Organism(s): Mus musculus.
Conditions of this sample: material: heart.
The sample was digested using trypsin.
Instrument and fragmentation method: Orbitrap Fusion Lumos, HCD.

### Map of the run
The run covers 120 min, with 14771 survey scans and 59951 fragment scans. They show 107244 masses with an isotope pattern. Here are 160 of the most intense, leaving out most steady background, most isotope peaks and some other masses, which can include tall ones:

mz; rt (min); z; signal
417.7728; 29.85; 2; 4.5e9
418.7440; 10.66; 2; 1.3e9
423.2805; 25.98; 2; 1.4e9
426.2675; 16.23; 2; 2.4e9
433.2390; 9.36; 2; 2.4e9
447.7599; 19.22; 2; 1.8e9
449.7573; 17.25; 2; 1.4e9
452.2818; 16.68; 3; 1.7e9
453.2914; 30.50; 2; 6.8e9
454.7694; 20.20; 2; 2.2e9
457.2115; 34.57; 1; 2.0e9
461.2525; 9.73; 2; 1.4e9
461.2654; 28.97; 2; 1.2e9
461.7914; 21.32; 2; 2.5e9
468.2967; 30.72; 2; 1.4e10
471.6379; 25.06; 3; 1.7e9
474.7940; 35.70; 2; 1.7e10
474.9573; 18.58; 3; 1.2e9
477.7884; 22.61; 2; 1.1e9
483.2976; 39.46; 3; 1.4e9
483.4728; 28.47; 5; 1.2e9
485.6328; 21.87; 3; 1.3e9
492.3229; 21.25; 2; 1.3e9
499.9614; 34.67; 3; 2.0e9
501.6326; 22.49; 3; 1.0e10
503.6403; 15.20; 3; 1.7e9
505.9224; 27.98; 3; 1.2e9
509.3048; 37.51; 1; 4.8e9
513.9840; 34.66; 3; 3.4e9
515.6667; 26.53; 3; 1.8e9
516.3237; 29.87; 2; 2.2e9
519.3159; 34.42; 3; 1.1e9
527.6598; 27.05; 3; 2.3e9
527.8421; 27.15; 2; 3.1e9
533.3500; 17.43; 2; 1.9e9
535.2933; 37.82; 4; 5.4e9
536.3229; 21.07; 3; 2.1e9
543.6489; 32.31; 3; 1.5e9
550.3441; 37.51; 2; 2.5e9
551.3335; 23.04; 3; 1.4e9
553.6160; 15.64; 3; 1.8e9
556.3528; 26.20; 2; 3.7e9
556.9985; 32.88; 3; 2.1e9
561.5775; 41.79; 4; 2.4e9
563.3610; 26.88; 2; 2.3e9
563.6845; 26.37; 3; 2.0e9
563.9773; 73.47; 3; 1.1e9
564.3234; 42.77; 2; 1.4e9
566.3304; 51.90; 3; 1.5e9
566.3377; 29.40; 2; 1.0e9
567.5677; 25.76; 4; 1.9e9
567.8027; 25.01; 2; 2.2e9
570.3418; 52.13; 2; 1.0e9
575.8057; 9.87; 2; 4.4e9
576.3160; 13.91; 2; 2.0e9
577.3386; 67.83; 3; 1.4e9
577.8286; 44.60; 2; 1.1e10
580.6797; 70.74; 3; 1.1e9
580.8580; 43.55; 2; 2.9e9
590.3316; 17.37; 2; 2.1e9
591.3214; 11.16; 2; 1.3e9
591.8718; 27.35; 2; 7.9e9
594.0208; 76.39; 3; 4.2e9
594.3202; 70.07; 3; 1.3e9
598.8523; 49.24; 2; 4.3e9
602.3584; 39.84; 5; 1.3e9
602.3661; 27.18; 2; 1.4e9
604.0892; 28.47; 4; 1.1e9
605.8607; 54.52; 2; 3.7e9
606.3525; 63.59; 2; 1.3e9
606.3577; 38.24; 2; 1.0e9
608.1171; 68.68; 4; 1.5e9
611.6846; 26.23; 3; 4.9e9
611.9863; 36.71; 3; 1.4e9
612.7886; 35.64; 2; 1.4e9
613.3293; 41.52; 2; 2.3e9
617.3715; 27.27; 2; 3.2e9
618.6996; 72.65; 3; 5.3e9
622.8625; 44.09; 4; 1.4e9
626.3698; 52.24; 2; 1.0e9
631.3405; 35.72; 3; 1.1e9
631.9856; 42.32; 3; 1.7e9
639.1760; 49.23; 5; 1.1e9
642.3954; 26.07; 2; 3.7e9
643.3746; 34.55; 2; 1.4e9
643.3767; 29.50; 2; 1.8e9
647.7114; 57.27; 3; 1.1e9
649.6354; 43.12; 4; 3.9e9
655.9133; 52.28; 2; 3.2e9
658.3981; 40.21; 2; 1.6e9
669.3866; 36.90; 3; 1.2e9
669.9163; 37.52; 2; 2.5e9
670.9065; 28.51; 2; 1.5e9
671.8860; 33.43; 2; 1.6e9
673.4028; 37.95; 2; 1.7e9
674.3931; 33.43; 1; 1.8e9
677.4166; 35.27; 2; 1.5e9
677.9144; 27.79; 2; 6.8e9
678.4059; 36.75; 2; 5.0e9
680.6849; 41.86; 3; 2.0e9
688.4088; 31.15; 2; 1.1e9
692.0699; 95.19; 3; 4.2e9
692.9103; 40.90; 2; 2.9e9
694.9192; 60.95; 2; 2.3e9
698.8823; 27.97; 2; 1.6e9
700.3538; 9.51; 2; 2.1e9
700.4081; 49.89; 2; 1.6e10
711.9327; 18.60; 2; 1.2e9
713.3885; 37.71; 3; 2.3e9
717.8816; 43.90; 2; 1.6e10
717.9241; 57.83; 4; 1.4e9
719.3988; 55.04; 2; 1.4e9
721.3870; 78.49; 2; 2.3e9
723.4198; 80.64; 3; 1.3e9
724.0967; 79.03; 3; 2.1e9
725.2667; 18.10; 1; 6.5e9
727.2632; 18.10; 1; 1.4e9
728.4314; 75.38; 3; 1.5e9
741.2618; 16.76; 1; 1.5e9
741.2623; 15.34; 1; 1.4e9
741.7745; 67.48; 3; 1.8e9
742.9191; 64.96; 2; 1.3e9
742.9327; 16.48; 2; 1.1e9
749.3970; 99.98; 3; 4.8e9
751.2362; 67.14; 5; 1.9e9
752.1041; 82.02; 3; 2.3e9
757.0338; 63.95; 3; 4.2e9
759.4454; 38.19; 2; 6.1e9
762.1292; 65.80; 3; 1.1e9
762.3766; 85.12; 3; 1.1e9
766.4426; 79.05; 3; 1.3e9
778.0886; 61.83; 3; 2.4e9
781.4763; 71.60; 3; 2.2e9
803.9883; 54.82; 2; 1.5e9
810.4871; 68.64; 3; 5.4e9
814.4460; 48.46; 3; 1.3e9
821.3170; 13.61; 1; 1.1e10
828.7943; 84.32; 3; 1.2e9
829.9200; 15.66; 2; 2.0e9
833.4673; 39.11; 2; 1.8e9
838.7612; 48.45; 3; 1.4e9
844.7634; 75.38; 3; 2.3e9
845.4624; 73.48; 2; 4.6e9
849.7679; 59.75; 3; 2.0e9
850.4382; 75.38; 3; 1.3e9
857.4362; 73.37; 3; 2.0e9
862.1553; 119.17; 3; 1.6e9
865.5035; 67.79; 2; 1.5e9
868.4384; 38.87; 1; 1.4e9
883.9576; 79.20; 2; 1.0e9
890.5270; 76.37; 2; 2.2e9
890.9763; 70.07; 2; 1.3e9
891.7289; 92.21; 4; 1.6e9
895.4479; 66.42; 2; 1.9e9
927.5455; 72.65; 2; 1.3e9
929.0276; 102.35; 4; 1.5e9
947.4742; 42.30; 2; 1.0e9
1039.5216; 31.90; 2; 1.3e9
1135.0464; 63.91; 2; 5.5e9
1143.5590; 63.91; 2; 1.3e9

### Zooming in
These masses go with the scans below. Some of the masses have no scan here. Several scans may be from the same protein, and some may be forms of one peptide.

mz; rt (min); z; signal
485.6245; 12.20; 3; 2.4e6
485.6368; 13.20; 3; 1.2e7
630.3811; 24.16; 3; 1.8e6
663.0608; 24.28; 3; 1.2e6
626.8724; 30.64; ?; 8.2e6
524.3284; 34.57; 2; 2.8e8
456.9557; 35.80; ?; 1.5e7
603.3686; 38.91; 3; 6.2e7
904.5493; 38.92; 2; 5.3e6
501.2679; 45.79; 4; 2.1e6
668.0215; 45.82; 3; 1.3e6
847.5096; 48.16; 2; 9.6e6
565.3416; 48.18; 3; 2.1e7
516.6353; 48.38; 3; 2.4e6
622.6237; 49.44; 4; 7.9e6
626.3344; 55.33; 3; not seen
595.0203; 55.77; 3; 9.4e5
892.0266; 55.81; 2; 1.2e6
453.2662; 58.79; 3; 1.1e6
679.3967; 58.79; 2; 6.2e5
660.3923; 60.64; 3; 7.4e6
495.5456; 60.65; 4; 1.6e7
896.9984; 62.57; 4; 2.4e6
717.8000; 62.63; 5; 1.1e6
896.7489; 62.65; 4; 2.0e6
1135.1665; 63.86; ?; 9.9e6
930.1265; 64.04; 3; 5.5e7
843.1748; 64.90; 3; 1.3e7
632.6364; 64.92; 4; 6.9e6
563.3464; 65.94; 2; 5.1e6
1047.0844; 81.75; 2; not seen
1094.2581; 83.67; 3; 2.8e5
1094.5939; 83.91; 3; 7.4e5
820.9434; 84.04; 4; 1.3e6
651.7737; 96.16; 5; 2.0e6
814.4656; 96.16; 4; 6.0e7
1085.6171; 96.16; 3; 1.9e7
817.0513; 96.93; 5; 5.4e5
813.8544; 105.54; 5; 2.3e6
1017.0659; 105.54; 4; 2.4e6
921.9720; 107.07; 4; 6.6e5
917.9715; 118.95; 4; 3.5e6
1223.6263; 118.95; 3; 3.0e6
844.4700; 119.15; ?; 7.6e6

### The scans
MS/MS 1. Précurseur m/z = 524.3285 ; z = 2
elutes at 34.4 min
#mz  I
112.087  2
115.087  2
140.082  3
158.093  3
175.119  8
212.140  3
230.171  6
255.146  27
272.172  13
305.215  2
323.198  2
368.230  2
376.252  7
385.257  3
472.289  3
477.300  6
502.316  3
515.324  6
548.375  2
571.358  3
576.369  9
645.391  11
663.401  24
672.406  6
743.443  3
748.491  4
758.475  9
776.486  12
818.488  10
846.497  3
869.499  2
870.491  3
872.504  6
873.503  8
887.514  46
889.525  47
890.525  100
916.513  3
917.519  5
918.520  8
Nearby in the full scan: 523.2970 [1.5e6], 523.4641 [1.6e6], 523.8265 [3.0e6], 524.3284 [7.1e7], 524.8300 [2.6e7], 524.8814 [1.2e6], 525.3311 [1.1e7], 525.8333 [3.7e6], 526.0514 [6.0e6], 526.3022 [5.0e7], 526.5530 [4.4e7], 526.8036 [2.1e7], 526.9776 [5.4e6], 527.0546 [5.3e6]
Marked peaks:
175.12 → y1 +R
272.17 → y2 +P
385.26 → y3 +L
472.29 → y4 +S
571.36 → y5 +V
672.41 → y6 +T
376.25 → b1 +(tmtpro)-A
477.30 → b2 +T
576.37 → b3 +V
663.40 → b4 +S
776.49 → b5 +L
158.09 → y1-NH3
255.15 → y2-NH3
368.23 → y3-NH3
645.39 → b4-H2O
758.48 → b5-H2O
548.38 → a3
748.49 → a5
515.32 → precursor-H2O++
112.09 → Imm-R-NH3
305.22 → intact tag
Candidate: (tmtpro)-ATVSLPR
Conf.: unlikely, 35%
Close rivals: (tmtpro)-ATSVLPR (unlikely, 30%); (tmtpro)-ISASLPR (unlikely, 10%)

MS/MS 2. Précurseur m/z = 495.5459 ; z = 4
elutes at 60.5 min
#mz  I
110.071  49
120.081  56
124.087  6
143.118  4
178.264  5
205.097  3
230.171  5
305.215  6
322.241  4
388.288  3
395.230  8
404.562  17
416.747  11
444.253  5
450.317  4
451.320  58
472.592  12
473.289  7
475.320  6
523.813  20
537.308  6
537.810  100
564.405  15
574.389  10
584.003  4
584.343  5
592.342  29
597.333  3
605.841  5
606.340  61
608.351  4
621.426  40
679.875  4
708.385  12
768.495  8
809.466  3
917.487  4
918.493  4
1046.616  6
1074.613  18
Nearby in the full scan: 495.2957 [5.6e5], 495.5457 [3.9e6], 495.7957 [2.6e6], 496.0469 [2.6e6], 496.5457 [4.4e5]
Marked peaks:
451.32 → y1 +K(tmtpro)
564.41 → y2 +I
621.43 → y3 +G
768.50 → y4 +F
416.75 → b4++
473.29 → b5++ +I
1074.61 → b6 +E
537.81 → b6++
606.34 → b7++ +H
404.56 → b7+++
679.88 → b8++ +F
708.39 → b9++ +G
472.59 → b9+++
597.33 → b7-H2O++
1046.62 → a6
205.10 → int FG
110.07 → Imm-H
120.08 → Imm-F
305.22 → intact tag
Candidate: (tmtpro)-IREEIEHFGIK(tmtpro)
Conf.: confident, 99%

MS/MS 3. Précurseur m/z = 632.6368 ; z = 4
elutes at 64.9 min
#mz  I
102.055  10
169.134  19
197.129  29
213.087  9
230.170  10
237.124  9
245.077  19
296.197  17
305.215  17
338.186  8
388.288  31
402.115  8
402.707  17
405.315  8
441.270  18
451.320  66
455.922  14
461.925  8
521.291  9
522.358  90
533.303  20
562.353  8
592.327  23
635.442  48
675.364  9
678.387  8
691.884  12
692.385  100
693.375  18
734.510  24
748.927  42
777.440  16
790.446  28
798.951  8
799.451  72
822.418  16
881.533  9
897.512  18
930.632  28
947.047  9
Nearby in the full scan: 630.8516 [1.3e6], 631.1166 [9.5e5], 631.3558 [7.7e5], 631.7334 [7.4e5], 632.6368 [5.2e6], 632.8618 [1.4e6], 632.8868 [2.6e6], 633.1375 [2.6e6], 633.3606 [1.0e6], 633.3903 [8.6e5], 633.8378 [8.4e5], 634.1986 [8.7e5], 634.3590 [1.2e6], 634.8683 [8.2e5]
Marked peaks:
451.32 → y1 +K(tmtpro)
522.36 → y2 +A
635.44 → y3 +L
734.51 → y4 +V
930.63 → y6 +PV
521.29 → b2 +(tmtpro)-ES
592.33 → b3 +A
693.38 → b4 +T
822.42 → b5 +E
692.39 → b7++ +EK(tmtpro)
748.93 → b8++ +L
799.45 → b9++ +T
897.51 → b11++ +PV
947.05 → b12++ +V
675.36 → b4-H2O
790.45 → b9-H2O++
169.13 → int PV-CO
197.13 → int PV
296.20 → int PVV
562.35 → int EK(tmtpro)
102.06 → Imm-E
305.22 → intact tag
Candidate: (tmtpro)-ESATEEK(tmtpro)LTPVVLAK(tmtpro)
Conf.: confident, 99%

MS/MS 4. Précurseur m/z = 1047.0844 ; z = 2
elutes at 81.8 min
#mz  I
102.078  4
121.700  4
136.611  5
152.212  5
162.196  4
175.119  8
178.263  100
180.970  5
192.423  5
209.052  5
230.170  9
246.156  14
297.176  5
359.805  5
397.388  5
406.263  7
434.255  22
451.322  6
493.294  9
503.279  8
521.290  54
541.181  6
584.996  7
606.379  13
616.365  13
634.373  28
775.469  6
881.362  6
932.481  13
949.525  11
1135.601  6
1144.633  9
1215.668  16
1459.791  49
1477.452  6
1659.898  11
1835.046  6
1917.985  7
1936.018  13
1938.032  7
Marked peaks:
175.12 → y1 +R
246.16 → y2 +A
932.48 → y9
1144.63 → y11 +VI
1215.67 → y12 +A
1459.79 → y14 +PF
1659.90 → y16 +SI
434.26 → b1 +(tmtpro)-E
521.29 → b2 +S
634.37 → b3 +I
949.53 → b6 +PFA
503.28 → b2-H2O
616.37 → b3-H2O
406.26 → a1
493.29 → a2
606.38 → a3
Candidate: (tmtpro)-ESIPFAVIGSNTVVEAR
Conf.: confident, 99%

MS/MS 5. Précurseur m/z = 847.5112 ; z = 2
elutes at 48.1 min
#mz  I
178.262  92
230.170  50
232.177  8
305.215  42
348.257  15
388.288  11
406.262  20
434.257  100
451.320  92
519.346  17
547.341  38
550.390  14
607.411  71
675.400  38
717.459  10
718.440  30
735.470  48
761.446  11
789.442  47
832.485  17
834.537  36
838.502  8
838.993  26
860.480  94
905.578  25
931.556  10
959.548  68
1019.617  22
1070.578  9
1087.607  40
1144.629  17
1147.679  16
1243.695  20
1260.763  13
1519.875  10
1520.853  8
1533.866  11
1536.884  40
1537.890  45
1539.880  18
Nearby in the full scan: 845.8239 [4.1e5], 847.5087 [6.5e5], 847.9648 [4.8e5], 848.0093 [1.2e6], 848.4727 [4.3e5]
Marked peaks:
451.32 → y1 +K(tmtpro)
550.39 → y2 +V
607.41 → y3 +G
735.47 → y4 +Q
834.54 → y5 +V
905.58 → y6 +A
1019.62 → y7 +N
1147.68 → y8 +Q
1260.76 → y9 +I
434.26 → b1 +(tmtpro)-E
547.34 → b2 +I
675.40 → b3 +Q
789.44 → b4 +N
860.48 → b5 +A
959.55 → b6 +V
1087.61 → b7 +Q
1144.63 → b8 +G
1243.70 → b9 +V
717.46 → y4-H2O
718.44 → y4-NH3
1070.58 → b7-NH3
406.26 → a1
519.35 → a2
761.45 → a4
832.49 → a5
931.56 → a6
838.50 → precursor-H2O++
838.99 → precursor-NH3++
305.22 → intact tag
Candidate: (tmtpro)-EIQNAVQGVK(tmtpro)
Conf.: confident, 99%

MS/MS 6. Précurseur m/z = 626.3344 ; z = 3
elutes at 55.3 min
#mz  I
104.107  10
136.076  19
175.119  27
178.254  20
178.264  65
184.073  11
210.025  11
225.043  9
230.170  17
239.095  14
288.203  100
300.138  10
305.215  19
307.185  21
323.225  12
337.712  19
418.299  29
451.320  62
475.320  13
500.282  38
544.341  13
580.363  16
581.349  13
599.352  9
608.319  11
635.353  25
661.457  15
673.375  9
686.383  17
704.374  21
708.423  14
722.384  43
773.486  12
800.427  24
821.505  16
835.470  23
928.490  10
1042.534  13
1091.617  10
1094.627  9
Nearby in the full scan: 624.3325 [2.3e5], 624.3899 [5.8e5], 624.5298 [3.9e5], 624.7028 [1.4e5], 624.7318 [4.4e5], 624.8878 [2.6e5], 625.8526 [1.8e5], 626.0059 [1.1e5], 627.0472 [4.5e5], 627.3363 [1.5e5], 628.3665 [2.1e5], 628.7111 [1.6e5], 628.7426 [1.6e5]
Marked peaks:
175.12 → y1 +R
288.20 → y2 +I
500.28 → y4 +PD
599.35 → y5 +V
686.38 → y6 +S
800.43 → y7 +N
928.49 → y8 +Q
1042.53 → y9 +N
418.30 → b1 +(tmtpro)-L
475.32 → b2 +G
635.35 → b3 +C(cam)
722.38 → b4 +S
835.47 → b5 +L
704.37 → b4-H2O
305.22 → intact tag
Candidate: (tmtpro)-LGC(cam)SLNQNSVPDIR
Conf.: confident, 99%

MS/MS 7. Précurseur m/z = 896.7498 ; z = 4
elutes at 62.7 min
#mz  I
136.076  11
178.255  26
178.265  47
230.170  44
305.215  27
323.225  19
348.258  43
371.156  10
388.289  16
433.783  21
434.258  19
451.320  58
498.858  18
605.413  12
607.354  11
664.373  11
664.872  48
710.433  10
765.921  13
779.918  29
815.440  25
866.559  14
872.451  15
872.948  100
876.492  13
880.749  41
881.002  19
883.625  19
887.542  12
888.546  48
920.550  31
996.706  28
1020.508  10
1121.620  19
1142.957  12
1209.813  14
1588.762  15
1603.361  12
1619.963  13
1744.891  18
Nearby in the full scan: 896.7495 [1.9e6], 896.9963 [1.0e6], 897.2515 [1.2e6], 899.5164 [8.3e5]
Marked peaks:
451.32 → y1 +K(tmtpro)
883.63 → y2 +K(tmtpro)
996.71 → y3 +L
498.86 → y3++
1209.81 → y5 +NV
605.41 → y5++
920.55 → y11++
434.26 → b1 +(tmtpro)-E
866.56 → b2 +K(tmtpro)
433.78 → b2++
607.35 → b5++ +PSY
664.87 → b6++ +D
779.92 → b8++ +TE
815.44 → b9++ +A
1744.89 → b10 +D
872.95 → b10++
888.55 → y11-CH4SO++
1020.51 → b13-H2O++
880.75 → precursor-CH4SO++++
371.16 → int ADPS
136.08 → Imm-Y
305.22 → intact tag
881.00 → precursor-CH4SO++++ isotope
Candidate: (tmtpro)-EK(tmtpro)PSYDTEADPSEGLM(ox)NVLK(tmtpro)K(tmtpro)
Conf.: confident, 99%

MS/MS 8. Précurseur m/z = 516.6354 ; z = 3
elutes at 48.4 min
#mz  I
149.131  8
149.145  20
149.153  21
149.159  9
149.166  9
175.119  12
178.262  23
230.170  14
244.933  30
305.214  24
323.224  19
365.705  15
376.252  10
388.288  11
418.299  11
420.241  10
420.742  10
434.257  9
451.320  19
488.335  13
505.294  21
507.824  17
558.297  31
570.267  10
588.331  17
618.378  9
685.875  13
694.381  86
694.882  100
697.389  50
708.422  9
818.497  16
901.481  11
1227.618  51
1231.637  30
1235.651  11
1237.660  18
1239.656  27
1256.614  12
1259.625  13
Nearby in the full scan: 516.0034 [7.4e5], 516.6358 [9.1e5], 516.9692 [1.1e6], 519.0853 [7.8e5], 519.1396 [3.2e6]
Marked peaks: none made
Candidate: unknown

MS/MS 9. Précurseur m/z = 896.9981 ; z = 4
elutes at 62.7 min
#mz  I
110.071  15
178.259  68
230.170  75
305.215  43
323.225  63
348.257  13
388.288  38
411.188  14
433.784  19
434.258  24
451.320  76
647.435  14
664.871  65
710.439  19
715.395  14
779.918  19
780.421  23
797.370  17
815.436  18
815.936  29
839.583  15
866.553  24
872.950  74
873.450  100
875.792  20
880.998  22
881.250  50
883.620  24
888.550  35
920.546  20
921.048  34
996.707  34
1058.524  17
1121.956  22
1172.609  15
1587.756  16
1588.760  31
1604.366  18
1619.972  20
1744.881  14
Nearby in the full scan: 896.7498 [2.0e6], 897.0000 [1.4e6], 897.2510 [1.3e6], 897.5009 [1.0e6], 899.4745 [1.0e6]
Marked peaks:
451.32 → y1 +K(tmtpro)
883.62 → y2 +K(tmtpro)
996.71 → y3 +L
920.55 → y11++
434.26 → b1 +(tmtpro)-E
866.55 → b2 +K(tmtpro)
433.78 → b2++
664.87 → b6++
715.40 → b7++ +T
779.92 → b8++ +E
815.44 → b9++ +A
1744.88 → b10 +D
872.95 → b10++
888.55 → y11-CH4SO++
305.22 → intact tag
780.42 → b8++ isotope
815.94 → b9++ isotope
873.45 → b10++ isotope
921.05 → y11++ isotope
Candidate: (tmtpro)-EK(tmtpro)PSYDTEADPSEGLM(ox)NVLK(tmtpro)K(tmtpro) selected as M+1
Conf.: probable, 90%
Close rivals: (tmtpro)-EK(tmtpro)PSYDTEADP(ox)SEGLMNVLK(tmtpro)K(tmtpro) selected as M+1 (unlikely, 5%)
The peaks do not settle the modification site.

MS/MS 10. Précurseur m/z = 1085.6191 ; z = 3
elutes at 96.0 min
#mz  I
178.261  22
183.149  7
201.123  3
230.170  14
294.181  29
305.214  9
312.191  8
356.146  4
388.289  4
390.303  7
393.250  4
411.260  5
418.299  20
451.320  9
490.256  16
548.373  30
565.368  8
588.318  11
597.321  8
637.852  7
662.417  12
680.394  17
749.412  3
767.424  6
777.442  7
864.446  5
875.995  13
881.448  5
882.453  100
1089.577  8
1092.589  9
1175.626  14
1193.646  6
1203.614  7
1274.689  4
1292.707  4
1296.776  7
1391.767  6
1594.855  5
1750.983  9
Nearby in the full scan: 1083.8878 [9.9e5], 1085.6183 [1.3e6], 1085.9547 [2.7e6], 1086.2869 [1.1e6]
Marked peaks:
451.32 → y1 +K(tmtpro)
548.37 → y2 +P
662.42 → y3 +N
777.44 → y4 +D
1296.78 → y6 +SK(tmtpro)
1750.98 → y10
876.00 → y10++
418.30 → b1 +(tmtpro)-L
565.37 → b2 +F
680.39 → b3 +D
767.42 → b4 +S
882.45 → b5 +D
1092.59 → b7 +PI
1193.65 → b8 +T
1292.71 → b9 +V
1391.77 → b10 +V
749.41 → b4-H2O
864.45 → b5-H2O
1175.63 → b8-H2O
1274.69 → b9-H2O
390.30 → a1
201.12 → int TV
294.18 → int PIT-H2O
312.19 → int PIT
356.15 → int PEE
411.26 → int PITV
305.21 → intact tag
Candidate: (tmtpro)-LFDSDPITVVLPEEVSK(tmtpro)DNPK(tmtpro)
Conf.: confident, 99%

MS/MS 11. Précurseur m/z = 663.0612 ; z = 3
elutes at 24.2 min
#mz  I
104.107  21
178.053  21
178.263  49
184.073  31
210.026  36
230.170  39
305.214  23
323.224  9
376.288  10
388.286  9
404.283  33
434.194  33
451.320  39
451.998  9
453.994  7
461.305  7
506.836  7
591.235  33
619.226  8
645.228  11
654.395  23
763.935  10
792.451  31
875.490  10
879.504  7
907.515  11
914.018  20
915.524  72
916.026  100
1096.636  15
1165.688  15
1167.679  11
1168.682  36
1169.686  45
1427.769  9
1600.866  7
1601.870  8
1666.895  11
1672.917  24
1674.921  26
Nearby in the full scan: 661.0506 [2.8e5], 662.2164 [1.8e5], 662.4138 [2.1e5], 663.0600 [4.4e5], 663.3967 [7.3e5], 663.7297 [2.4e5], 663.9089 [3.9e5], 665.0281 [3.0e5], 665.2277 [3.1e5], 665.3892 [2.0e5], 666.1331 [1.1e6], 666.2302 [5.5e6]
Marked peaks:
451.32 → y1 +K(tmtpro)
506.84 → y3++ +EK(tmtpro)
763.94 → y8++
792.45 → y9++ +G
404.28 → b1 +(tmtpro)-V
461.31 → b2 +G
654.40 → b4-H2O
376.29 → a1
305.21 → intact tag
Candidate: (tmtpro)-VGPNSSEEK(tmtpro)K(tmtpro)
Conf.: likely, 65%

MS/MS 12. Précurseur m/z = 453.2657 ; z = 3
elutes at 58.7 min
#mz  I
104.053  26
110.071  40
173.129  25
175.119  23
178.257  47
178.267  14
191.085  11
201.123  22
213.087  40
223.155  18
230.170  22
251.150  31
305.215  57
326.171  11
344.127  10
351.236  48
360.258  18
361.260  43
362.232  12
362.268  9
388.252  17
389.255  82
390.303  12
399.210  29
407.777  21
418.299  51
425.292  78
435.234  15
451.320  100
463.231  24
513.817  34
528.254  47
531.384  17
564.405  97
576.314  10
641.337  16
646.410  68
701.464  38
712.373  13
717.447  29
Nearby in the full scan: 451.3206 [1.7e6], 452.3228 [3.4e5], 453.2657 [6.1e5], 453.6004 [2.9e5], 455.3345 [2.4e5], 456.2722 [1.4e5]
Marked peaks:
175.12 → y1 +R
399.21 → y3 +SH
528.25 → y4 +E
641.34 → y5 +L
712.37 → y6 +A
418.30 → b1 +(tmtpro)-L
531.38 → b2 +I
646.41 → b3 +D
717.45 → b4 +A
390.30 → a1
110.07 → Imm-H
305.22 → intact tag
Candidate: (tmtpro)-LIDALESHR
Conf.: confident, 99%

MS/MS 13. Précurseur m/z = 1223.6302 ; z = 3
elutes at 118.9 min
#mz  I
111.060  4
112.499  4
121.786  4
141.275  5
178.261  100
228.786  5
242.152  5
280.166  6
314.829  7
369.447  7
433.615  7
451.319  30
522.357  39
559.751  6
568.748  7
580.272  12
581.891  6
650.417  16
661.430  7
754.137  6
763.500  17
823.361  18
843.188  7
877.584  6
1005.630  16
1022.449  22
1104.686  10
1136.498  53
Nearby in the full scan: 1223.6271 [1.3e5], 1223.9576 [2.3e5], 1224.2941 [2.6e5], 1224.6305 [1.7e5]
Marked peaks:
451.32 → y1 +K(tmtpro)
522.36 → y2 +A
650.42 → y3 +Q
763.50 → y4 +L
1005.63 → y6 +EL
1104.69 → y7 +V
580.27 → b2 +(tmtpro)-C(cam)D
823.36 → b4 +QD
1022.45 → b6 +AQ
1136.50 → b7 +N
242.15 → int LQ
Candidate: (tmtpro)-C(cam)DQDAQNPLSAGLQGAC(cam)LMETVELLQAK(tmtpro)
Conf.: probable, 90%

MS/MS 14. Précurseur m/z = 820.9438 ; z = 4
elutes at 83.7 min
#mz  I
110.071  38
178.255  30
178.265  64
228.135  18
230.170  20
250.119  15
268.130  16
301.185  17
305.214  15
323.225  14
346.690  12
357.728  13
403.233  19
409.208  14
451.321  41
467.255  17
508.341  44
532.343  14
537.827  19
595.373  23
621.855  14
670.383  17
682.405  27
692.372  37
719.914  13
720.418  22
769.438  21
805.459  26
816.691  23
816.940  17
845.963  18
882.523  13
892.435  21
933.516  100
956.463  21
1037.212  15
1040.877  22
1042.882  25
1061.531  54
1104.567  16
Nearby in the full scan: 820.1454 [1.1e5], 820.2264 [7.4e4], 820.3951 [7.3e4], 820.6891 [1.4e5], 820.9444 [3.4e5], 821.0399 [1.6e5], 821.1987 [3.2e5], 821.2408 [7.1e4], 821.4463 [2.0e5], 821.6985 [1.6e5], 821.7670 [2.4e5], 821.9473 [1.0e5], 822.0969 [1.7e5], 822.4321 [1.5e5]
Marked peaks:
451.32 → y1 +K(tmtpro)
508.34 → y2 +G
595.37 → y3 +S
682.41 → y4 +S
769.44 → y5 +S
882.52 → y6 +L
845.96 → y14++
532.34 → b2 +(tmtpro)-NI
692.37 → b3 +C(cam)
805.46 → b4 +I
933.52 → b5 +Q
816.69 → precursor-NH3++++
409.21 → int PPVD
305.21 → intact tag
816.94 → precursor-NH3++++ isotope
Candidate: (tmtpro)-NIC(cam)IQPSTLASTPPVDESLALSSSGK(tmtpro)
Conf.: probable, 90%

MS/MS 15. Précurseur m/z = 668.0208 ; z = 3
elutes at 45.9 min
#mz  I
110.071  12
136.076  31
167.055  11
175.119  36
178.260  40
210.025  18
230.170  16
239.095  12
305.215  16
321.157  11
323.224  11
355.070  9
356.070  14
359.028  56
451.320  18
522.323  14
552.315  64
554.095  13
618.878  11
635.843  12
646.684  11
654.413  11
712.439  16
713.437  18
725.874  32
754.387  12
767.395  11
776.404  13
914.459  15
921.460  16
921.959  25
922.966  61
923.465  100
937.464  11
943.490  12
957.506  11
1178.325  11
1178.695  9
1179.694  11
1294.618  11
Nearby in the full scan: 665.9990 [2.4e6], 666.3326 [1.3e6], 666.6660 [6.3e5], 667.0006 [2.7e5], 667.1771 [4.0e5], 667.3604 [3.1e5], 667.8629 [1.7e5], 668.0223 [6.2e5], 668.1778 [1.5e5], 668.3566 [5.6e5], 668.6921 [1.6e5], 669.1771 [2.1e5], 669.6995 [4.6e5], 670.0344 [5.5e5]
Marked peaks:
175.12 → y1 +R
552.32 → y4 +TLY
943.49 → y7 +YLD
725.87 → b9++
776.40 → b10++ +T
321.16 → y2-NH3
767.40 → b10-H2O++
110.07 → Imm-H
136.08 → Imm-Y
305.22 → intact tag
Candidate: (tmtpro)-HGFRQEYLDTLYR
Conf.: probable, 90%

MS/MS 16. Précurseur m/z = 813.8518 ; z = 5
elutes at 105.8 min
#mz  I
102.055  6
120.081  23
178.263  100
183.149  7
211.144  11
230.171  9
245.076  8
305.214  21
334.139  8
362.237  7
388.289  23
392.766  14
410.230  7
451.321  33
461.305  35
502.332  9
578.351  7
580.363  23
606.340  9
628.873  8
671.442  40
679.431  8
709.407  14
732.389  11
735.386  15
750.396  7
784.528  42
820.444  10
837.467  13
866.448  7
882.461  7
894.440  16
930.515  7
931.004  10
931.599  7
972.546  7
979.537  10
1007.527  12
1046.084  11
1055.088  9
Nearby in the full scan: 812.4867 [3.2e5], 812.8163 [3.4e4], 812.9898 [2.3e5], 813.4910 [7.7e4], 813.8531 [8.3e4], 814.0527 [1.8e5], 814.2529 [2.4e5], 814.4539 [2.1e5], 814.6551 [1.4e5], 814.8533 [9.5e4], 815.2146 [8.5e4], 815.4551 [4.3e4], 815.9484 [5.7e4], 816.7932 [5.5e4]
Marked peaks:
451.32 → y1 +K(tmtpro)
580.36 → y2 +E
709.41 → y3 +E
837.47 → y4 +Q
930.52 → y14++
362.24 → b1 +(tmtpro)-G
461.31 → b2 +V
671.44 → b4 +PI
784.53 → b5 +I
931.60 → b6 +F
1055.09 → b14++
820.44 → y4-NH3
410.23 → y4-H2O++
628.87 → y8-NH3++
1046.08 → b14-H2O++
183.15 → int PI-CO
211.14 → int PI
245.08 → int DE
334.14 → int FAD
750.40 → int DDSK(tmtpro)
102.06 → Imm-E
120.08 → Imm-F
305.21 → intact tag
Candidate: (tmtpro)-GVPIIFADELDDSK(tmtpro)PPPSSSMPLILQEEK(tmtpro)
Conf.: probable, 90%

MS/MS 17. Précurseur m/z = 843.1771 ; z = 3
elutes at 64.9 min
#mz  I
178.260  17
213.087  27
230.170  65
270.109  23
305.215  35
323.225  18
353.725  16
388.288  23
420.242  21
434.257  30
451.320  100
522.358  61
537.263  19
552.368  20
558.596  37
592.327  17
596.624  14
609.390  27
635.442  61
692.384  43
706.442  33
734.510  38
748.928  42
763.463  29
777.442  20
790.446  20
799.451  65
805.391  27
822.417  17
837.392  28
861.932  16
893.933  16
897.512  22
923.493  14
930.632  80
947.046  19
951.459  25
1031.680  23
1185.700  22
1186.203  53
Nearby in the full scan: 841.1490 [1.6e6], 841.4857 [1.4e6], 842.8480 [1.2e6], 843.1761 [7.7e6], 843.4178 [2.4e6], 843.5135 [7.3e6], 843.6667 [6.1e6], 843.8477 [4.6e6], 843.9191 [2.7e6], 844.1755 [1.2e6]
Same neutral mass as scan 3, at another charge and at about the same time. Recurring here: scan 3's b9++, b11++, b12++, y1, y2, y3, y4 and y6.
Marked peaks:
451.32 → y1 +K(tmtpro)
522.36 → y2 +A
635.44 → y3 +L
734.51 → y4 +V
930.63 → y6 +PV
1031.68 → y7 +T
434.26 → b1 +(tmtpro)-E
592.33 → b3 +SA
822.42 → b5 +TE
951.46 → b6 +E
692.38 → b7++ +K(tmtpro)
748.93 → b8++ +L
799.45 → b9++ +T
897.51 → b11++ +PV
947.05 → b12++ +V
790.45 → b9-H2O++
305.22 → intact tag
Candidate: (tmtpro)-ESATEEK(tmtpro)LTPVVLAK(tmtpro)
Conf.: confident, 99%

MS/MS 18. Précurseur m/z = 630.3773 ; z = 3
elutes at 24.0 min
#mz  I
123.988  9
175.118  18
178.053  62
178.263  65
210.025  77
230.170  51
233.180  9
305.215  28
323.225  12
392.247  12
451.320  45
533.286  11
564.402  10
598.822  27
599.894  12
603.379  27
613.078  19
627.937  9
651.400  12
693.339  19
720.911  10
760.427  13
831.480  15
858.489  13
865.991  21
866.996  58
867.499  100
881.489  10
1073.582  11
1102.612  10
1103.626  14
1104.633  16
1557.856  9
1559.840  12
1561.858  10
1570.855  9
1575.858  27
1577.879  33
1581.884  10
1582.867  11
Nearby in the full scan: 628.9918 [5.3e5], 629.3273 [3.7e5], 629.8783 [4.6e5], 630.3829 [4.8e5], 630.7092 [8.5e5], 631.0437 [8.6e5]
Marked peaks: none made
Candidate: unidentified

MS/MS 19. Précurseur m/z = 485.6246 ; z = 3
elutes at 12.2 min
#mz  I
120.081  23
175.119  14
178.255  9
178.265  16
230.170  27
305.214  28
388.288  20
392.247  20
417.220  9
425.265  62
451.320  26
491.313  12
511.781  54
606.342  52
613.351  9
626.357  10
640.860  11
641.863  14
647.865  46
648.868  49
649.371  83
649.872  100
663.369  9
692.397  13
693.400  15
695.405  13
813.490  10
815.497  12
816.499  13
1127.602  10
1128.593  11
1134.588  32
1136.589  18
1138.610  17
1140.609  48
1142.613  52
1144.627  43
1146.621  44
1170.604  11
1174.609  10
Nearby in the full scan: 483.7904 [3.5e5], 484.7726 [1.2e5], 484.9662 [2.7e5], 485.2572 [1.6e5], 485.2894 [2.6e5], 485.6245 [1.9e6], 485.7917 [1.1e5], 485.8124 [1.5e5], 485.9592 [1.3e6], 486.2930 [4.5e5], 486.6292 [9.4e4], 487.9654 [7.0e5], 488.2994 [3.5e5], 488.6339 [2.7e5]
Marked peaks:
451.32 → y1 +K(tmtpro)
425.27 → y4++ +QNR
392.25 → b1 +(tmtpro)-S
491.31 → b2 +V
606.34 → b3 +D
305.21 → intact tag
Candidate: (tmtpro)-SVDQNRK(tmtpro)
Conf.: possible, 45%

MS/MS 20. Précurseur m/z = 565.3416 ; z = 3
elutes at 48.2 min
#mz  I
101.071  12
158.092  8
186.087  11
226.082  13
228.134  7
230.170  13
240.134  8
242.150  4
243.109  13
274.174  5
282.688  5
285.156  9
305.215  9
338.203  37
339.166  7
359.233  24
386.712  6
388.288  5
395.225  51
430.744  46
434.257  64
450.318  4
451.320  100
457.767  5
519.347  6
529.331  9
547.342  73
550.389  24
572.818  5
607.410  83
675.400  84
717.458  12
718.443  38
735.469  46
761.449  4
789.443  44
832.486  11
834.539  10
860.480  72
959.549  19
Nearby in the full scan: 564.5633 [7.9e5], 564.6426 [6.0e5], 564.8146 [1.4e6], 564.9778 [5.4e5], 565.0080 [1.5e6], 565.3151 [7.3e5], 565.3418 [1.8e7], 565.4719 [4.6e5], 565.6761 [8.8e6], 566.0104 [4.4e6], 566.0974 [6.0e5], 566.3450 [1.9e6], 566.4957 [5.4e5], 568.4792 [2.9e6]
Same neutral mass as scan 5, in a different charge state and at about the same time. Shared peaks include scan 5's b4, b5, b6, y1, y2, y3, y4 and y5.
Marked peaks:
451.32 → y1 +K(tmtpro)
550.39 → y2 +V
607.41 → y3 +G
735.47 → y4 +Q
834.54 → y5 +V
434.26 → b1 +(tmtpro)-E
547.34 → b2 +I
675.40 → b3 +Q
789.44 → b4 +N
860.48 → b5 +A
959.55 → b6 +V
717.46 → y4-H2O
718.44 → y4-NH3
529.33 → b2-H2O
519.35 → a2
761.45 → a4
832.49 → a5
158.09 → int NA-CO
186.09 → int NA
228.13 → int VQ
242.15 → int IQ
243.11 → int QN
285.16 → int NAV
101.07 → Imm-Q
305.22 → intact tag
Candidate: (tmtpro)-EIQNAVQGVK(tmtpro)
Conf.: confident, 99%

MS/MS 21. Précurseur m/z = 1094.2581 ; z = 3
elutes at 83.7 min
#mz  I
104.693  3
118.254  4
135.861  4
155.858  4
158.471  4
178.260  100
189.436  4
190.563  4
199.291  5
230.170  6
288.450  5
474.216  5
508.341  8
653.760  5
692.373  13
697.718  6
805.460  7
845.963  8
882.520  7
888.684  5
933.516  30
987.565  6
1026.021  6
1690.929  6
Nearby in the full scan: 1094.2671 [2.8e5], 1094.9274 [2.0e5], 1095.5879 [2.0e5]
Same neutral mass as scan 14, in a different charge state and at about the same time. Recurring here: scan 14's b3, b4, b5, y2, y6 and y14++.
Marked peaks:
508.34 → y2 +GK(tmtpro)
882.52 → y6
1690.93 → y14
845.96 → y14++
692.37 → b3 +(tmtpro)-NIC(cam)
805.46 → b4 +I
933.52 → b5 +Q
Candidate: (tmtpro)-NIC(cam)IQPSTLASTPPVDESLALSSSGK(tmtpro)
Conf.: possible, 60%

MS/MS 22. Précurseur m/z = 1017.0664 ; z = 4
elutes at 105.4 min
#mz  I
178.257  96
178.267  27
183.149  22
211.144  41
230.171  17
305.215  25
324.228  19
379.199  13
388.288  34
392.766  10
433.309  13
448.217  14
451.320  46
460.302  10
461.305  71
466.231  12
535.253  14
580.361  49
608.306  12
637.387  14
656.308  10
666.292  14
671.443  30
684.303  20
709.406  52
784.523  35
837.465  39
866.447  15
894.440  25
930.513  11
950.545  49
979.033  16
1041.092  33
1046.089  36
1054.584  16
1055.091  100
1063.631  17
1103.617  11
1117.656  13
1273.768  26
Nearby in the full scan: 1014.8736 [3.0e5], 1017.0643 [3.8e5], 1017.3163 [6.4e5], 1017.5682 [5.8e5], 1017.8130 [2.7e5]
Same neutral mass as scan 16, in a different charge state and at about the same time. The peaks in common include that scan's b4, b5, b14++, y1, y2, y3, y4 and y14++.
Marked peaks:
451.32 → y1 +K(tmtpro)
580.36 → y2 +E
709.41 → y3 +E
837.47 → y4 +Q
950.55 → y5 +L
1063.63 → y6 +I
1273.77 → y8 +PL
637.39 → y8++
930.51 → y14++
979.03 → y15++ +P
461.31 → b2 +(tmtpro)-GV
671.44 → b4 +PI
784.52 → b5 +I
1117.66 → b8 +FAD
1055.09 → b14++
1103.62 → b15++ +P
1046.09 → b14-H2O++
433.31 → a2
183.15 → int PI-CO
211.14 → int PI
324.23 → int PII
379.20 → int PPPS
466.23 → int PPPSS
305.22 → intact tag
Candidate: (tmtpro)-GVPIIFADELDDSK(tmtpro)PPPSSSMPLILQEEK(tmtpro)
Conf.: probable, 90%

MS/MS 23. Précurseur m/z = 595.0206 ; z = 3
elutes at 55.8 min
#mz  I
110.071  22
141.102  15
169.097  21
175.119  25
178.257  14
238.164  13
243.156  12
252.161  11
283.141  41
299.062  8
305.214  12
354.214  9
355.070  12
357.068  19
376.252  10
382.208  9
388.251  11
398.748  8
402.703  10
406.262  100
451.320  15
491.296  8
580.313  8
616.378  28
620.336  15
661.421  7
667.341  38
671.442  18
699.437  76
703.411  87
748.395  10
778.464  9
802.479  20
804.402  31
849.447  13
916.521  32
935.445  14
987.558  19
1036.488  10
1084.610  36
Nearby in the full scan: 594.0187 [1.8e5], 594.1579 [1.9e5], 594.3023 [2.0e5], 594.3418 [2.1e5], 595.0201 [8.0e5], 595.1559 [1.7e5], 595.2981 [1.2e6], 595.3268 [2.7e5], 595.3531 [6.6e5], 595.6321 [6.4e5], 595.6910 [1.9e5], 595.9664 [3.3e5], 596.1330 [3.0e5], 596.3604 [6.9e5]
Marked peaks:
175.12 → y1 +R
616.38 → y6
703.41 → y7 +S
802.48 → y8 +V
916.52 → y9 +N
987.56 → y10 +A
1084.61 → y11 +P
406.26 → b1 +(tmtpro)-T
699.44 → b4 +PPV
671.44 → a4
141.10 → int PA-CO
169.10 → int PA
283.14 → int PAN
382.21 → int VPAN
305.21 → intact tag
Candidate: (tmtpro)-TPPVPANVSGATVLR
Conf.: confident, 99%
Probable co-eluting peptide: (tmtpro)-WEQTMHSIYER/3 at m/z 595.30, with y4 580.31, b2 620.34, y5 667.34, b3 748.40, y6 804.40, b4 849.45, y7 935.45, y8 1036.49

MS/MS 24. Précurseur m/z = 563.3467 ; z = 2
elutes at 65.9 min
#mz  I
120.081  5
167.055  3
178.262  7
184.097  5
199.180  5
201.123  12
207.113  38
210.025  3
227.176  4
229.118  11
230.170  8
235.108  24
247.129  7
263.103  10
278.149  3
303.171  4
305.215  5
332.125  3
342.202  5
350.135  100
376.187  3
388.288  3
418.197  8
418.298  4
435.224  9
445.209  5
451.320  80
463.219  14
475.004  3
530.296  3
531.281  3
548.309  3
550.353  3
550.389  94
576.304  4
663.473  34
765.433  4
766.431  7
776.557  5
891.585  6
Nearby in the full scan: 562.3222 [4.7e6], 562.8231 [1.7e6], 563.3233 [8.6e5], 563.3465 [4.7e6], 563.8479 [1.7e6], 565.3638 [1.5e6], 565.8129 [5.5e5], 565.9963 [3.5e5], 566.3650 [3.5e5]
Marked peaks:
451.32 → y1 +K(tmtpro)
550.39 → y2 +V
663.47 → y3 +L
776.56 → y4 +L
891.59 → y5 +D
235.11 → b2 +SF
350.14 → b3 +D
463.22 → b4 +L
576.30 → b5 +L
332.13 → b3-H2O
445.21 → b4-H2O
207.11 → a2
435.22 → a4
548.31 → a5
199.18 → int LL-CO
201.12 → int DL-CO
227.18 → int LL
229.12 → int DL
263.10 → int FD
342.20 → int DLL
376.19 → int FDL
120.08 → Imm-F
305.22 → intact tag
Candidate: SFDLLVK(tmtpro)
Conf.: confident, 98%

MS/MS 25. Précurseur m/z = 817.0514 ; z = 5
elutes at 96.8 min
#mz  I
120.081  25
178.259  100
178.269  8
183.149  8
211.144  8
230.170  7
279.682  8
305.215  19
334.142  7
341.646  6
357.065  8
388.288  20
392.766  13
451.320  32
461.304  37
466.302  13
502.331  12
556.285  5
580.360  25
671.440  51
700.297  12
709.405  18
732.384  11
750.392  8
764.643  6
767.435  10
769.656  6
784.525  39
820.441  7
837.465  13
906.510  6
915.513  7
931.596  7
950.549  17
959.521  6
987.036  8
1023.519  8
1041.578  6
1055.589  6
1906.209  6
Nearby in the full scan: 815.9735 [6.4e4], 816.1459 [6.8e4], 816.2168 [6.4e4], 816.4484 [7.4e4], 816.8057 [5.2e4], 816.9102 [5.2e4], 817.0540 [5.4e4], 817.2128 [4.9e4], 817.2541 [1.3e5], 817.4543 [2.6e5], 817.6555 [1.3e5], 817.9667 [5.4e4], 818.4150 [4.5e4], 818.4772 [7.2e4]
Relative to scan 22, this peptide measures about 15.98 Da heavier. Recurring here: scan 22's b2, b4, b5, y1, y2, y3, y4 and y5. Moved by the same mass, divided by the ion's charge: scan 22's y15++ to 987.04.
Marked peaks:
451.32 → y1 +K(tmtpro)
580.36 → y2 +E
709.41 → y3 +E
837.47 → y4 +Q
950.55 → y5 +L
987.04 → y15++
461.30 → b2 +(tmtpro)-GV
671.44 → b4 +PI
784.53 → b5 +I
931.60 → b6 +F
820.44 → y4-NH3
183.15 → int PI-CO
211.14 → int PI
334.14 → int FAD
750.39 → int DDSK(tmtpro)
120.08 → Imm-F
305.22 → intact tag
Candidate: (tmtpro)-GVPIIFADELDDSK(tmtpro)PPPSSSM(ox)PLILQEEK(tmtpro)
Conf.: probable, 90%

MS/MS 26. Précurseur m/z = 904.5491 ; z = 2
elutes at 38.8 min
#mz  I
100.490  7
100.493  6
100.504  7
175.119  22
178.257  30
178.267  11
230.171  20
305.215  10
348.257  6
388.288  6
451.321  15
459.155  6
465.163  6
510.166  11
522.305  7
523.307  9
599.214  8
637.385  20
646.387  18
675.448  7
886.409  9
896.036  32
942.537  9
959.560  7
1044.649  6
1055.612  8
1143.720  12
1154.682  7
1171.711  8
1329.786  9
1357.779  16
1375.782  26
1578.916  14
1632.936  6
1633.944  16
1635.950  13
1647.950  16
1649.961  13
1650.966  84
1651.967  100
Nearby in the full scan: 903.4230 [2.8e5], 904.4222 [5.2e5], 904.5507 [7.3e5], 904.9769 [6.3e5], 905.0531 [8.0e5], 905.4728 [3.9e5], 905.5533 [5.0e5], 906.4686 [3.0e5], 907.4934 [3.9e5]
Marked peaks:
451.32 → y1 +K(tmtpro)
637.39 → y3 +GE
959.56 → b5
1171.71 → b7 +LV
1357.78 → b9 +GE
942.54 → b5-NH3
1055.61 → b6-NH3
1154.68 → b7-NH3
675.45 → a3
1143.72 → a7
1329.79 → a9
896.04 → precursor-NH3++
305.22 → intact tag
Candidate: (tmtpro)-LREQQLVGEK(tmtpro)
Conf.: probable, 90%

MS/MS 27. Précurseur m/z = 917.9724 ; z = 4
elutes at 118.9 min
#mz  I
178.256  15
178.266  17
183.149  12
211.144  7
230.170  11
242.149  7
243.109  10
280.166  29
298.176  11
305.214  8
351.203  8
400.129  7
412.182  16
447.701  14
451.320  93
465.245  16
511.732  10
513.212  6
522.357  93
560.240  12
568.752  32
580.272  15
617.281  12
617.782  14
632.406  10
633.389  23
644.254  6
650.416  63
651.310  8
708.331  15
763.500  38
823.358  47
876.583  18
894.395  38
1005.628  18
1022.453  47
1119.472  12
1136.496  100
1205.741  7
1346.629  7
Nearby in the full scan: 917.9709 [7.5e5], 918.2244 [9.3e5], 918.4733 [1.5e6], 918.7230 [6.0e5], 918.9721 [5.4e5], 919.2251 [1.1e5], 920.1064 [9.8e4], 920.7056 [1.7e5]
Same neutral mass as scan 13, in a different charge state and at about the same time. Recurring here: scan 13's b4, b6, b7, y1, y2, y3, y4 and y6.
Marked peaks:
451.32 → y1 +K(tmtpro)
522.36 → y2 +A
650.42 → y3 +Q
763.50 → y4 +L
876.58 → y5 +L
1005.63 → y6 +E
1205.74 → y8 +TV
465.25 → b1 +(tmtpro)-C(cam)
580.27 → b2 +D
708.33 → b3 +Q
823.36 → b4 +D
894.40 → b5 +A
1022.45 → b6 +Q
1136.50 → b7 +N
1346.63 → b9 +PL
632.41 → y3-H2O
633.39 → y3-NH3
1119.47 → b7-NH3
183.15 → int PL-CO
211.14 → int PL
242.15 → int LQ
243.11 → int QN
280.17 → int PLS-H2O
298.18 → int PLS
305.21 → intact tag
Candidate: (tmtpro)-C(cam)DQDAQNPLSAGLQGAC(cam)LMETVELLQAK(tmtpro)
Conf.: confident, 99%

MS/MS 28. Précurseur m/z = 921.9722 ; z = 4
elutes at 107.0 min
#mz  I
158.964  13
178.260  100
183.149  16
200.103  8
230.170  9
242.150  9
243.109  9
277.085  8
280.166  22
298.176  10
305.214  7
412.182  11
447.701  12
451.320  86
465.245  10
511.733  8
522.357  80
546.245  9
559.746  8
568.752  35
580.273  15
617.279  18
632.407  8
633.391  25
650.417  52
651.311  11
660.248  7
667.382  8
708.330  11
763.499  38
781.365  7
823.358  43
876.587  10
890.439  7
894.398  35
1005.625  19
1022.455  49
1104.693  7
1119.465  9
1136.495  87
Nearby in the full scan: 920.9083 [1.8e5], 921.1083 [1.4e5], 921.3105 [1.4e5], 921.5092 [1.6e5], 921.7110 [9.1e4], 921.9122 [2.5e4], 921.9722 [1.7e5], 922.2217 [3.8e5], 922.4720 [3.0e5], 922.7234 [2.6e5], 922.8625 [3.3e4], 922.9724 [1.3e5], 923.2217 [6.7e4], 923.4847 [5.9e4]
Compared with scan 13, the neutral mass is about 15.99 Da heavier. Shared peaks include that scan's b6, b7, y1, y2, y3, y4, y6 and y7.
Marked peaks:
451.32 → y1 +K(tmtpro)
522.36 → y2 +A
650.42 → y3 +Q
763.50 → y4 +L
876.59 → y5 +L
1005.63 → y6 +E
1104.69 → y7 +V
465.25 → b1 +(tmtpro)-C(cam)
580.27 → b2 +D
708.33 → b3 +Q
823.36 → b4 +D
894.40 → b5 +A
1022.46 → b6 +Q
1136.50 → b7 +N
632.41 → y3-H2O
633.39 → y3-NH3
1119.47 → b7-NH3
200.10 → int AQ
242.15 → int LQ
243.11 → int QN
277.09 → int M(ox)E
280.17 → int PLS-H2O
298.18 → int PLS
305.21 → intact tag
Candidate: (tmtpro)-C(cam)DQDAQNPLSAGLQGAC(cam)LM(ox)ETVELLQAK(tmtpro)
Conf.: confident, 99%

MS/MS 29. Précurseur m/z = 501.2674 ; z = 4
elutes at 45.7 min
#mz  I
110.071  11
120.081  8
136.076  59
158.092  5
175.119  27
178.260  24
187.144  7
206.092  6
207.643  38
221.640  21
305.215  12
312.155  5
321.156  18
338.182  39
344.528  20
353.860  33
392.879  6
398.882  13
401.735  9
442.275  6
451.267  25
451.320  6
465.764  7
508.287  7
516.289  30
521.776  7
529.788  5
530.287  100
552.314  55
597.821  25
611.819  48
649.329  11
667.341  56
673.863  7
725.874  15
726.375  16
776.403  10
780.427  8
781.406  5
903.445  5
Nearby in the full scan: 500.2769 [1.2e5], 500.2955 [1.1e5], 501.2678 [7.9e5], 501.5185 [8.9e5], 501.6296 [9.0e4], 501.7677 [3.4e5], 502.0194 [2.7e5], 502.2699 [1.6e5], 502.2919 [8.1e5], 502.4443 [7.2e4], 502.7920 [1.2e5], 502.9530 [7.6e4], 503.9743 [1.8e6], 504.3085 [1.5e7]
The same neutral mass as scan 15, in a different charge state and at about the same time. Shared peaks include that scan's b9++, b10++, y1 and y4.
Marked peaks:
175.12 → y1 +R
338.18 → y2 +Y
451.27 → y3 +L
552.31 → y4 +T
667.34 → y5 +D
780.43 → y6 +L
442.28 → b1 +(tmtpro)-H
221.64 → b1++
401.74 → b4++ +GFR
465.76 → b5++ +Q
530.29 → b6++ +E
353.86 → b6+++
611.82 → b7++ +Y
725.87 → b9++ +LD
776.40 → b10++ +T
158.09 → y1-NH3
321.16 → y2-NH3
649.33 → y5-H2O
521.78 → b6-NH3++
110.07 → Imm-H
120.08 → Imm-F
136.08 → Imm-Y
305.22 → intact tag
726.38 → b9++ isotope
Candidate: (tmtpro)-HGFRQEYLDTLYR
Conf.: confident, 99%

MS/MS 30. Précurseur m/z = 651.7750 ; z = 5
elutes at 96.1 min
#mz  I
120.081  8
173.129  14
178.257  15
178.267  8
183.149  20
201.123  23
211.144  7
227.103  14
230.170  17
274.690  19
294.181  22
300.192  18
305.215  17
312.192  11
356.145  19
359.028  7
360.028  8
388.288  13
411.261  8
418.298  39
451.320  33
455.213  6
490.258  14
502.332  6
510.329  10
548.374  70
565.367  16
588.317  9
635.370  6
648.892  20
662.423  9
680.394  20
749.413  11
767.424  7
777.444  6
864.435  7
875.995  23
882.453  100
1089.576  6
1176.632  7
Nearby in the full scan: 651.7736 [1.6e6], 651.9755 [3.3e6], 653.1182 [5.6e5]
The same neutral mass as scan 10, in a different charge state and at about the same time. The peaks in common include scan 10's b3, b4, b5, y1, y2, y3, y4 and y10++.
Marked peaks:
451.32 → y1 +K(tmtpro)
548.37 → y2 +P
274.69 → y2++
662.42 → y3 +N
777.44 → y4 +D
648.89 → y6++ +SK(tmtpro)
876.00 → y10++
418.30 → b1 +(tmtpro)-L
565.37 → b2 +F
680.39 → b3 +D
767.42 → b4 +S
882.45 → b5 +D
749.41 → b4-H2O
864.44 → b5-H2O
173.13 → int TV-CO
183.15 → int PI-CO
201.12 → int TV
211.14 → int PI
227.10 → int PE
294.18 → int PIT-H2O
300.19 → int TVV
312.19 → int PIT
356.15 → int PEE
411.26 → int PITV
455.21 → int PEEV
510.33 → int PITVV
635.37 → int SK(tmtpro)D
120.08 → Imm-F
305.22 → intact tag
Candidate: (tmtpro)-LFDSDPITVVLPEEVSK(tmtpro)DNPK(tmtpro)
Conf.: confident, 99%

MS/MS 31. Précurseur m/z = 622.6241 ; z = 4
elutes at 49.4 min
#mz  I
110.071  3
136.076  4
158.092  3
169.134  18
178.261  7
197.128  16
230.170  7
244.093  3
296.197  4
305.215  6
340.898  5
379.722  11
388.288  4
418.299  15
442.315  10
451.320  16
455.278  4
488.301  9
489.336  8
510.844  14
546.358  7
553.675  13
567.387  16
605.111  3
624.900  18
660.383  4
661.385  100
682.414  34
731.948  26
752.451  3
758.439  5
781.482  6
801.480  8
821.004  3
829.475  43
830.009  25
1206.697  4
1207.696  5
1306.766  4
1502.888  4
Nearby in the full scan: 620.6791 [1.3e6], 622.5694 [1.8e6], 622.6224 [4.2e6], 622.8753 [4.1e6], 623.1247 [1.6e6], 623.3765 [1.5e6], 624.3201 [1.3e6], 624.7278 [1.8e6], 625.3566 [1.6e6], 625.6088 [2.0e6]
Marked peaks:
451.32 → y1 +K(tmtpro)
442.32 → y2++ +K(tmtpro)
510.84 → y3++ +H
340.90 → y3+++
567.39 → y4++ +I
624.90 → y5++ +D
682.41 → y6++ +N(deam)
455.28 → y6+++
731.95 → y7++ +V
488.30 → y7+++
781.48 → y8++ +V
830.01 → y9++ +P
553.68 → y9+++
418.30 → b1 +(tmtpro)-L
489.34 → b2 +A
546.36 → b3 +G
661.39 → b4 +D
758.44 → b5 +P
829.48 → b6 +A
821.00 → y9-H2O++
801.48 → a6
169.13 → int PV-CO
197.13 → int PV
244.09 → int AGD
296.20 → int PVV
110.07 → Imm-H
305.22 → intact tag
Candidate: (tmtpro)-LAGDPAPVVN(deam)DIHK(tmtpro)K(tmtpro)
Conf.: confident, 99%

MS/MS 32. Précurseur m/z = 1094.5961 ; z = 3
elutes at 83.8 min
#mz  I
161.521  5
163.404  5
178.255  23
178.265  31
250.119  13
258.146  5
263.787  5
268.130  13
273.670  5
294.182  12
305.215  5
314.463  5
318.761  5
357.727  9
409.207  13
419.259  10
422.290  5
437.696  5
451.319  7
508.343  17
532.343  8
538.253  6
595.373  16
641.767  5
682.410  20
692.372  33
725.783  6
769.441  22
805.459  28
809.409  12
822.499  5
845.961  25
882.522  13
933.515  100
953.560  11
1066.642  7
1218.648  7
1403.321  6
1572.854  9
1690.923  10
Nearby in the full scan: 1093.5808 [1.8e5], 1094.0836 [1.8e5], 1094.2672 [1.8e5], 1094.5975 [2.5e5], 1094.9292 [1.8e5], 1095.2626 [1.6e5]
Marked peaks:
451.32 → y1 +K(tmtpro)
508.34 → y2 +G
595.37 → y3 +S
682.41 → y4 +S
769.44 → y5 +S
882.52 → y6 +L
953.56 → y7 +A
1066.64 → y8 +L
1690.92 → y14
845.96 → y14++
419.26 → b1 +(tmtpro)-N
532.34 → b2 +I
692.37 → b3 +C(cam)
805.46 → b4 +I
933.52 → b5 +Q
1218.65 → b8 +PST
1572.85 → b12-H2O
294.18 → int PPV
409.21 → int PPVD
538.25 → int PPVDE
305.22 → intact tag
Candidate: (tmtpro)-NIC(cam)IQPSTLASTPPVDESLALSSSGK(tmtpro) selected as M+1
Conf.: confident, 99%

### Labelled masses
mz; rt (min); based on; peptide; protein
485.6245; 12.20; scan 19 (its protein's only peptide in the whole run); (tmtpro)-SVDQNRK(tmtpro) (only a guess); Mtrfr, if the peptide is right (rests on one peptide)
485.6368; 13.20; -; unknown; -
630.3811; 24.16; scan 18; unknown; -
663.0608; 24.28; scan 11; (tmtpro)-VGPNSSEEK(tmtpro)K(tmtpro) (uncertain); Fmr1, if the peptide is right
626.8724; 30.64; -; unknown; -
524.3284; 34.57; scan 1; (tmtpro)-ATVSLPR (only a guess); -
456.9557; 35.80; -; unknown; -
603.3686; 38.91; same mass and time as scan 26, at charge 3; (tmtpro)-LREQQLVGEK(tmtpro); Dag1
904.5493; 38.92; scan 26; (tmtpro)-LREQQLVGEK(tmtpro); Dag1
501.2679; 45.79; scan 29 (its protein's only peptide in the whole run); (tmtpro)-HGFRQEYLDTLYR; Eif3e (rests on one peptide)
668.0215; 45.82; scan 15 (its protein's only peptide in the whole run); (tmtpro)-HGFRQEYLDTLYR; Eif3e (rests on one peptide)
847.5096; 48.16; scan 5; (tmtpro)-EIQNAVQGVK(tmtpro); Clu
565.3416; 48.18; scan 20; (tmtpro)-EIQNAVQGVK(tmtpro); Clu
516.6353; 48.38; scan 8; unknown; -
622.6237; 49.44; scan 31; (tmtpro)-LAGDPAPVVN(deam)DIHK(tmtpro)K(tmtpro); Dag1
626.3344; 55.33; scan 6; (tmtpro)-LGC(cam)SLNQNSVPDIR; Dag1
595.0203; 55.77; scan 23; (tmtpro)-TPPVPANVSGATVLR; Mlip
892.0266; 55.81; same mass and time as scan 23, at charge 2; (tmtpro)-TPPVPANVSGATVLR; Mlip
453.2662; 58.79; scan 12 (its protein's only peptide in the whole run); (tmtpro)-LIDALESHR; Qsox1 (rests on one peptide)
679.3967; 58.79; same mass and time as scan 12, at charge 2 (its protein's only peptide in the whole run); (tmtpro)-LIDALESHR; Qsox1 (rests on one peptide)
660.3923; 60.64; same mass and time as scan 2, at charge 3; (tmtpro)-IREEIEHFGIK(tmtpro); Septin4
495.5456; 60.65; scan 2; (tmtpro)-IREEIEHFGIK(tmtpro); Septin4
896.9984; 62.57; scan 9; (tmtpro)-EK(tmtpro)PSYDTEADPSEGLM(ox)NVLK(tmtpro)K(tmtpro) selected as M+1 (site uncertain); Cacybp
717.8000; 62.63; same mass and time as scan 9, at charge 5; (tmtpro)-EK(tmtpro)PSYDTEADPSEGLM(ox)NVLK(tmtpro)K(tmtpro) selected as M+1 (site uncertain); Cacybp
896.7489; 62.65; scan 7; (tmtpro)-EK(tmtpro)PSYDTEADPSEGLM(ox)NVLK(tmtpro)K(tmtpro); Cacybp
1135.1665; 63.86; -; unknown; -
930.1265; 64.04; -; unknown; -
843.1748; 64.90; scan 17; (tmtpro)-ESATEEK(tmtpro)LTPVVLAK(tmtpro); Dctn2
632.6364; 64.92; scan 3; (tmtpro)-ESATEEK(tmtpro)LTPVVLAK(tmtpro); Dctn2
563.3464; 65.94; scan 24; SFDLLVK(tmtpro); Cacybp
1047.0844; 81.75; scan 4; (tmtpro)-ESIPFAVIGSNTVVEAR; Septin4
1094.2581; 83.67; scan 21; (tmtpro)-NIC(cam)IQPSTLASTPPVDESLALSSSGK(tmtpro) (uncertain); Mlip, if the peptide is right
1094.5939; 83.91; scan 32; (tmtpro)-NIC(cam)IQPSTLASTPPVDESLALSSSGK(tmtpro) selected as M+1; Mlip
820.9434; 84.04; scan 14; (tmtpro)-NIC(cam)IQPSTLASTPPVDESLALSSSGK(tmtpro); Mlip
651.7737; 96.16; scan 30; (tmtpro)-LFDSDPITVVLPEEVSK(tmtpro)DNPK(tmtpro); Clu
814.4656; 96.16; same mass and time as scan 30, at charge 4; (tmtpro)-LFDSDPITVVLPEEVSK(tmtpro)DNPK(tmtpro); Clu
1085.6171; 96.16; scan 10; (tmtpro)-LFDSDPITVVLPEEVSK(tmtpro)DNPK(tmtpro); Clu
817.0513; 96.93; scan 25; (tmtpro)-GVPIIFADELDDSK(tmtpro)PPPSSSM(ox)PLILQEEK(tmtpro); Dag1
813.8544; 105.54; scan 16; (tmtpro)-GVPIIFADELDDSK(tmtpro)PPPSSSMPLILQEEK(tmtpro); Dag1
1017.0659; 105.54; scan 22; (tmtpro)-GVPIIFADELDDSK(tmtpro)PPPSSSMPLILQEEK(tmtpro); Dag1
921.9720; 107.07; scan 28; (tmtpro)-C(cam)DQDAQNPLSAGLQGAC(cam)LM(ox)ETVELLQAK(tmtpro); Dctn2
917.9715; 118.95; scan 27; (tmtpro)-C(cam)DQDAQNPLSAGLQGAC(cam)LMETVELLQAK(tmtpro); Dctn2
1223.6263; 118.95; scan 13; (tmtpro)-C(cam)DQDAQNPLSAGLQGAC(cam)LMETVELLQAK(tmtpro); Dctn2
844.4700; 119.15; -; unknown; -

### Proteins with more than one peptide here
- Scans 2 and 4: 2 peptides of Septin-4 (Septin4, P28661). These scans cover residues 306-316 and 340-356 of its 478 residues.
- Scans 3, 13, 17, 27 and 28: 2 peptides of Dynactin subunit 2 (Dctn2, Q99KJ8). These scans cover residues 126-140 and 241-268 of its 402 residues.
- Scans 5, 10, 20 and 30: 2 peptides of Clusterin (Clu, Q06890). These scans cover residues 44-53 and 408-428 of its 448 residues.
- Scans 6, 16, 22, 25, 26 and 31: 4 peptides of Dystroglycan 1 (Dag1, Q62165). These scans cover residues 260-273, 538-547, 610-624 and 793-821 of its 893 residues.
- Scans 7, 9 and 24: 2 peptides of Calcyclin-binding protein (Cacybp, Q9CXW3). These scans cover residues 113-119 and 178-198 of its 229 residues.
- Scans 14, 23 and 32: 2 peptides of Muscular LMNA-interacting protein (Mlip, Q5FW52). These scans cover residues 225-239 and 557-582 of its 967 residues. Scan 21 may belong here too.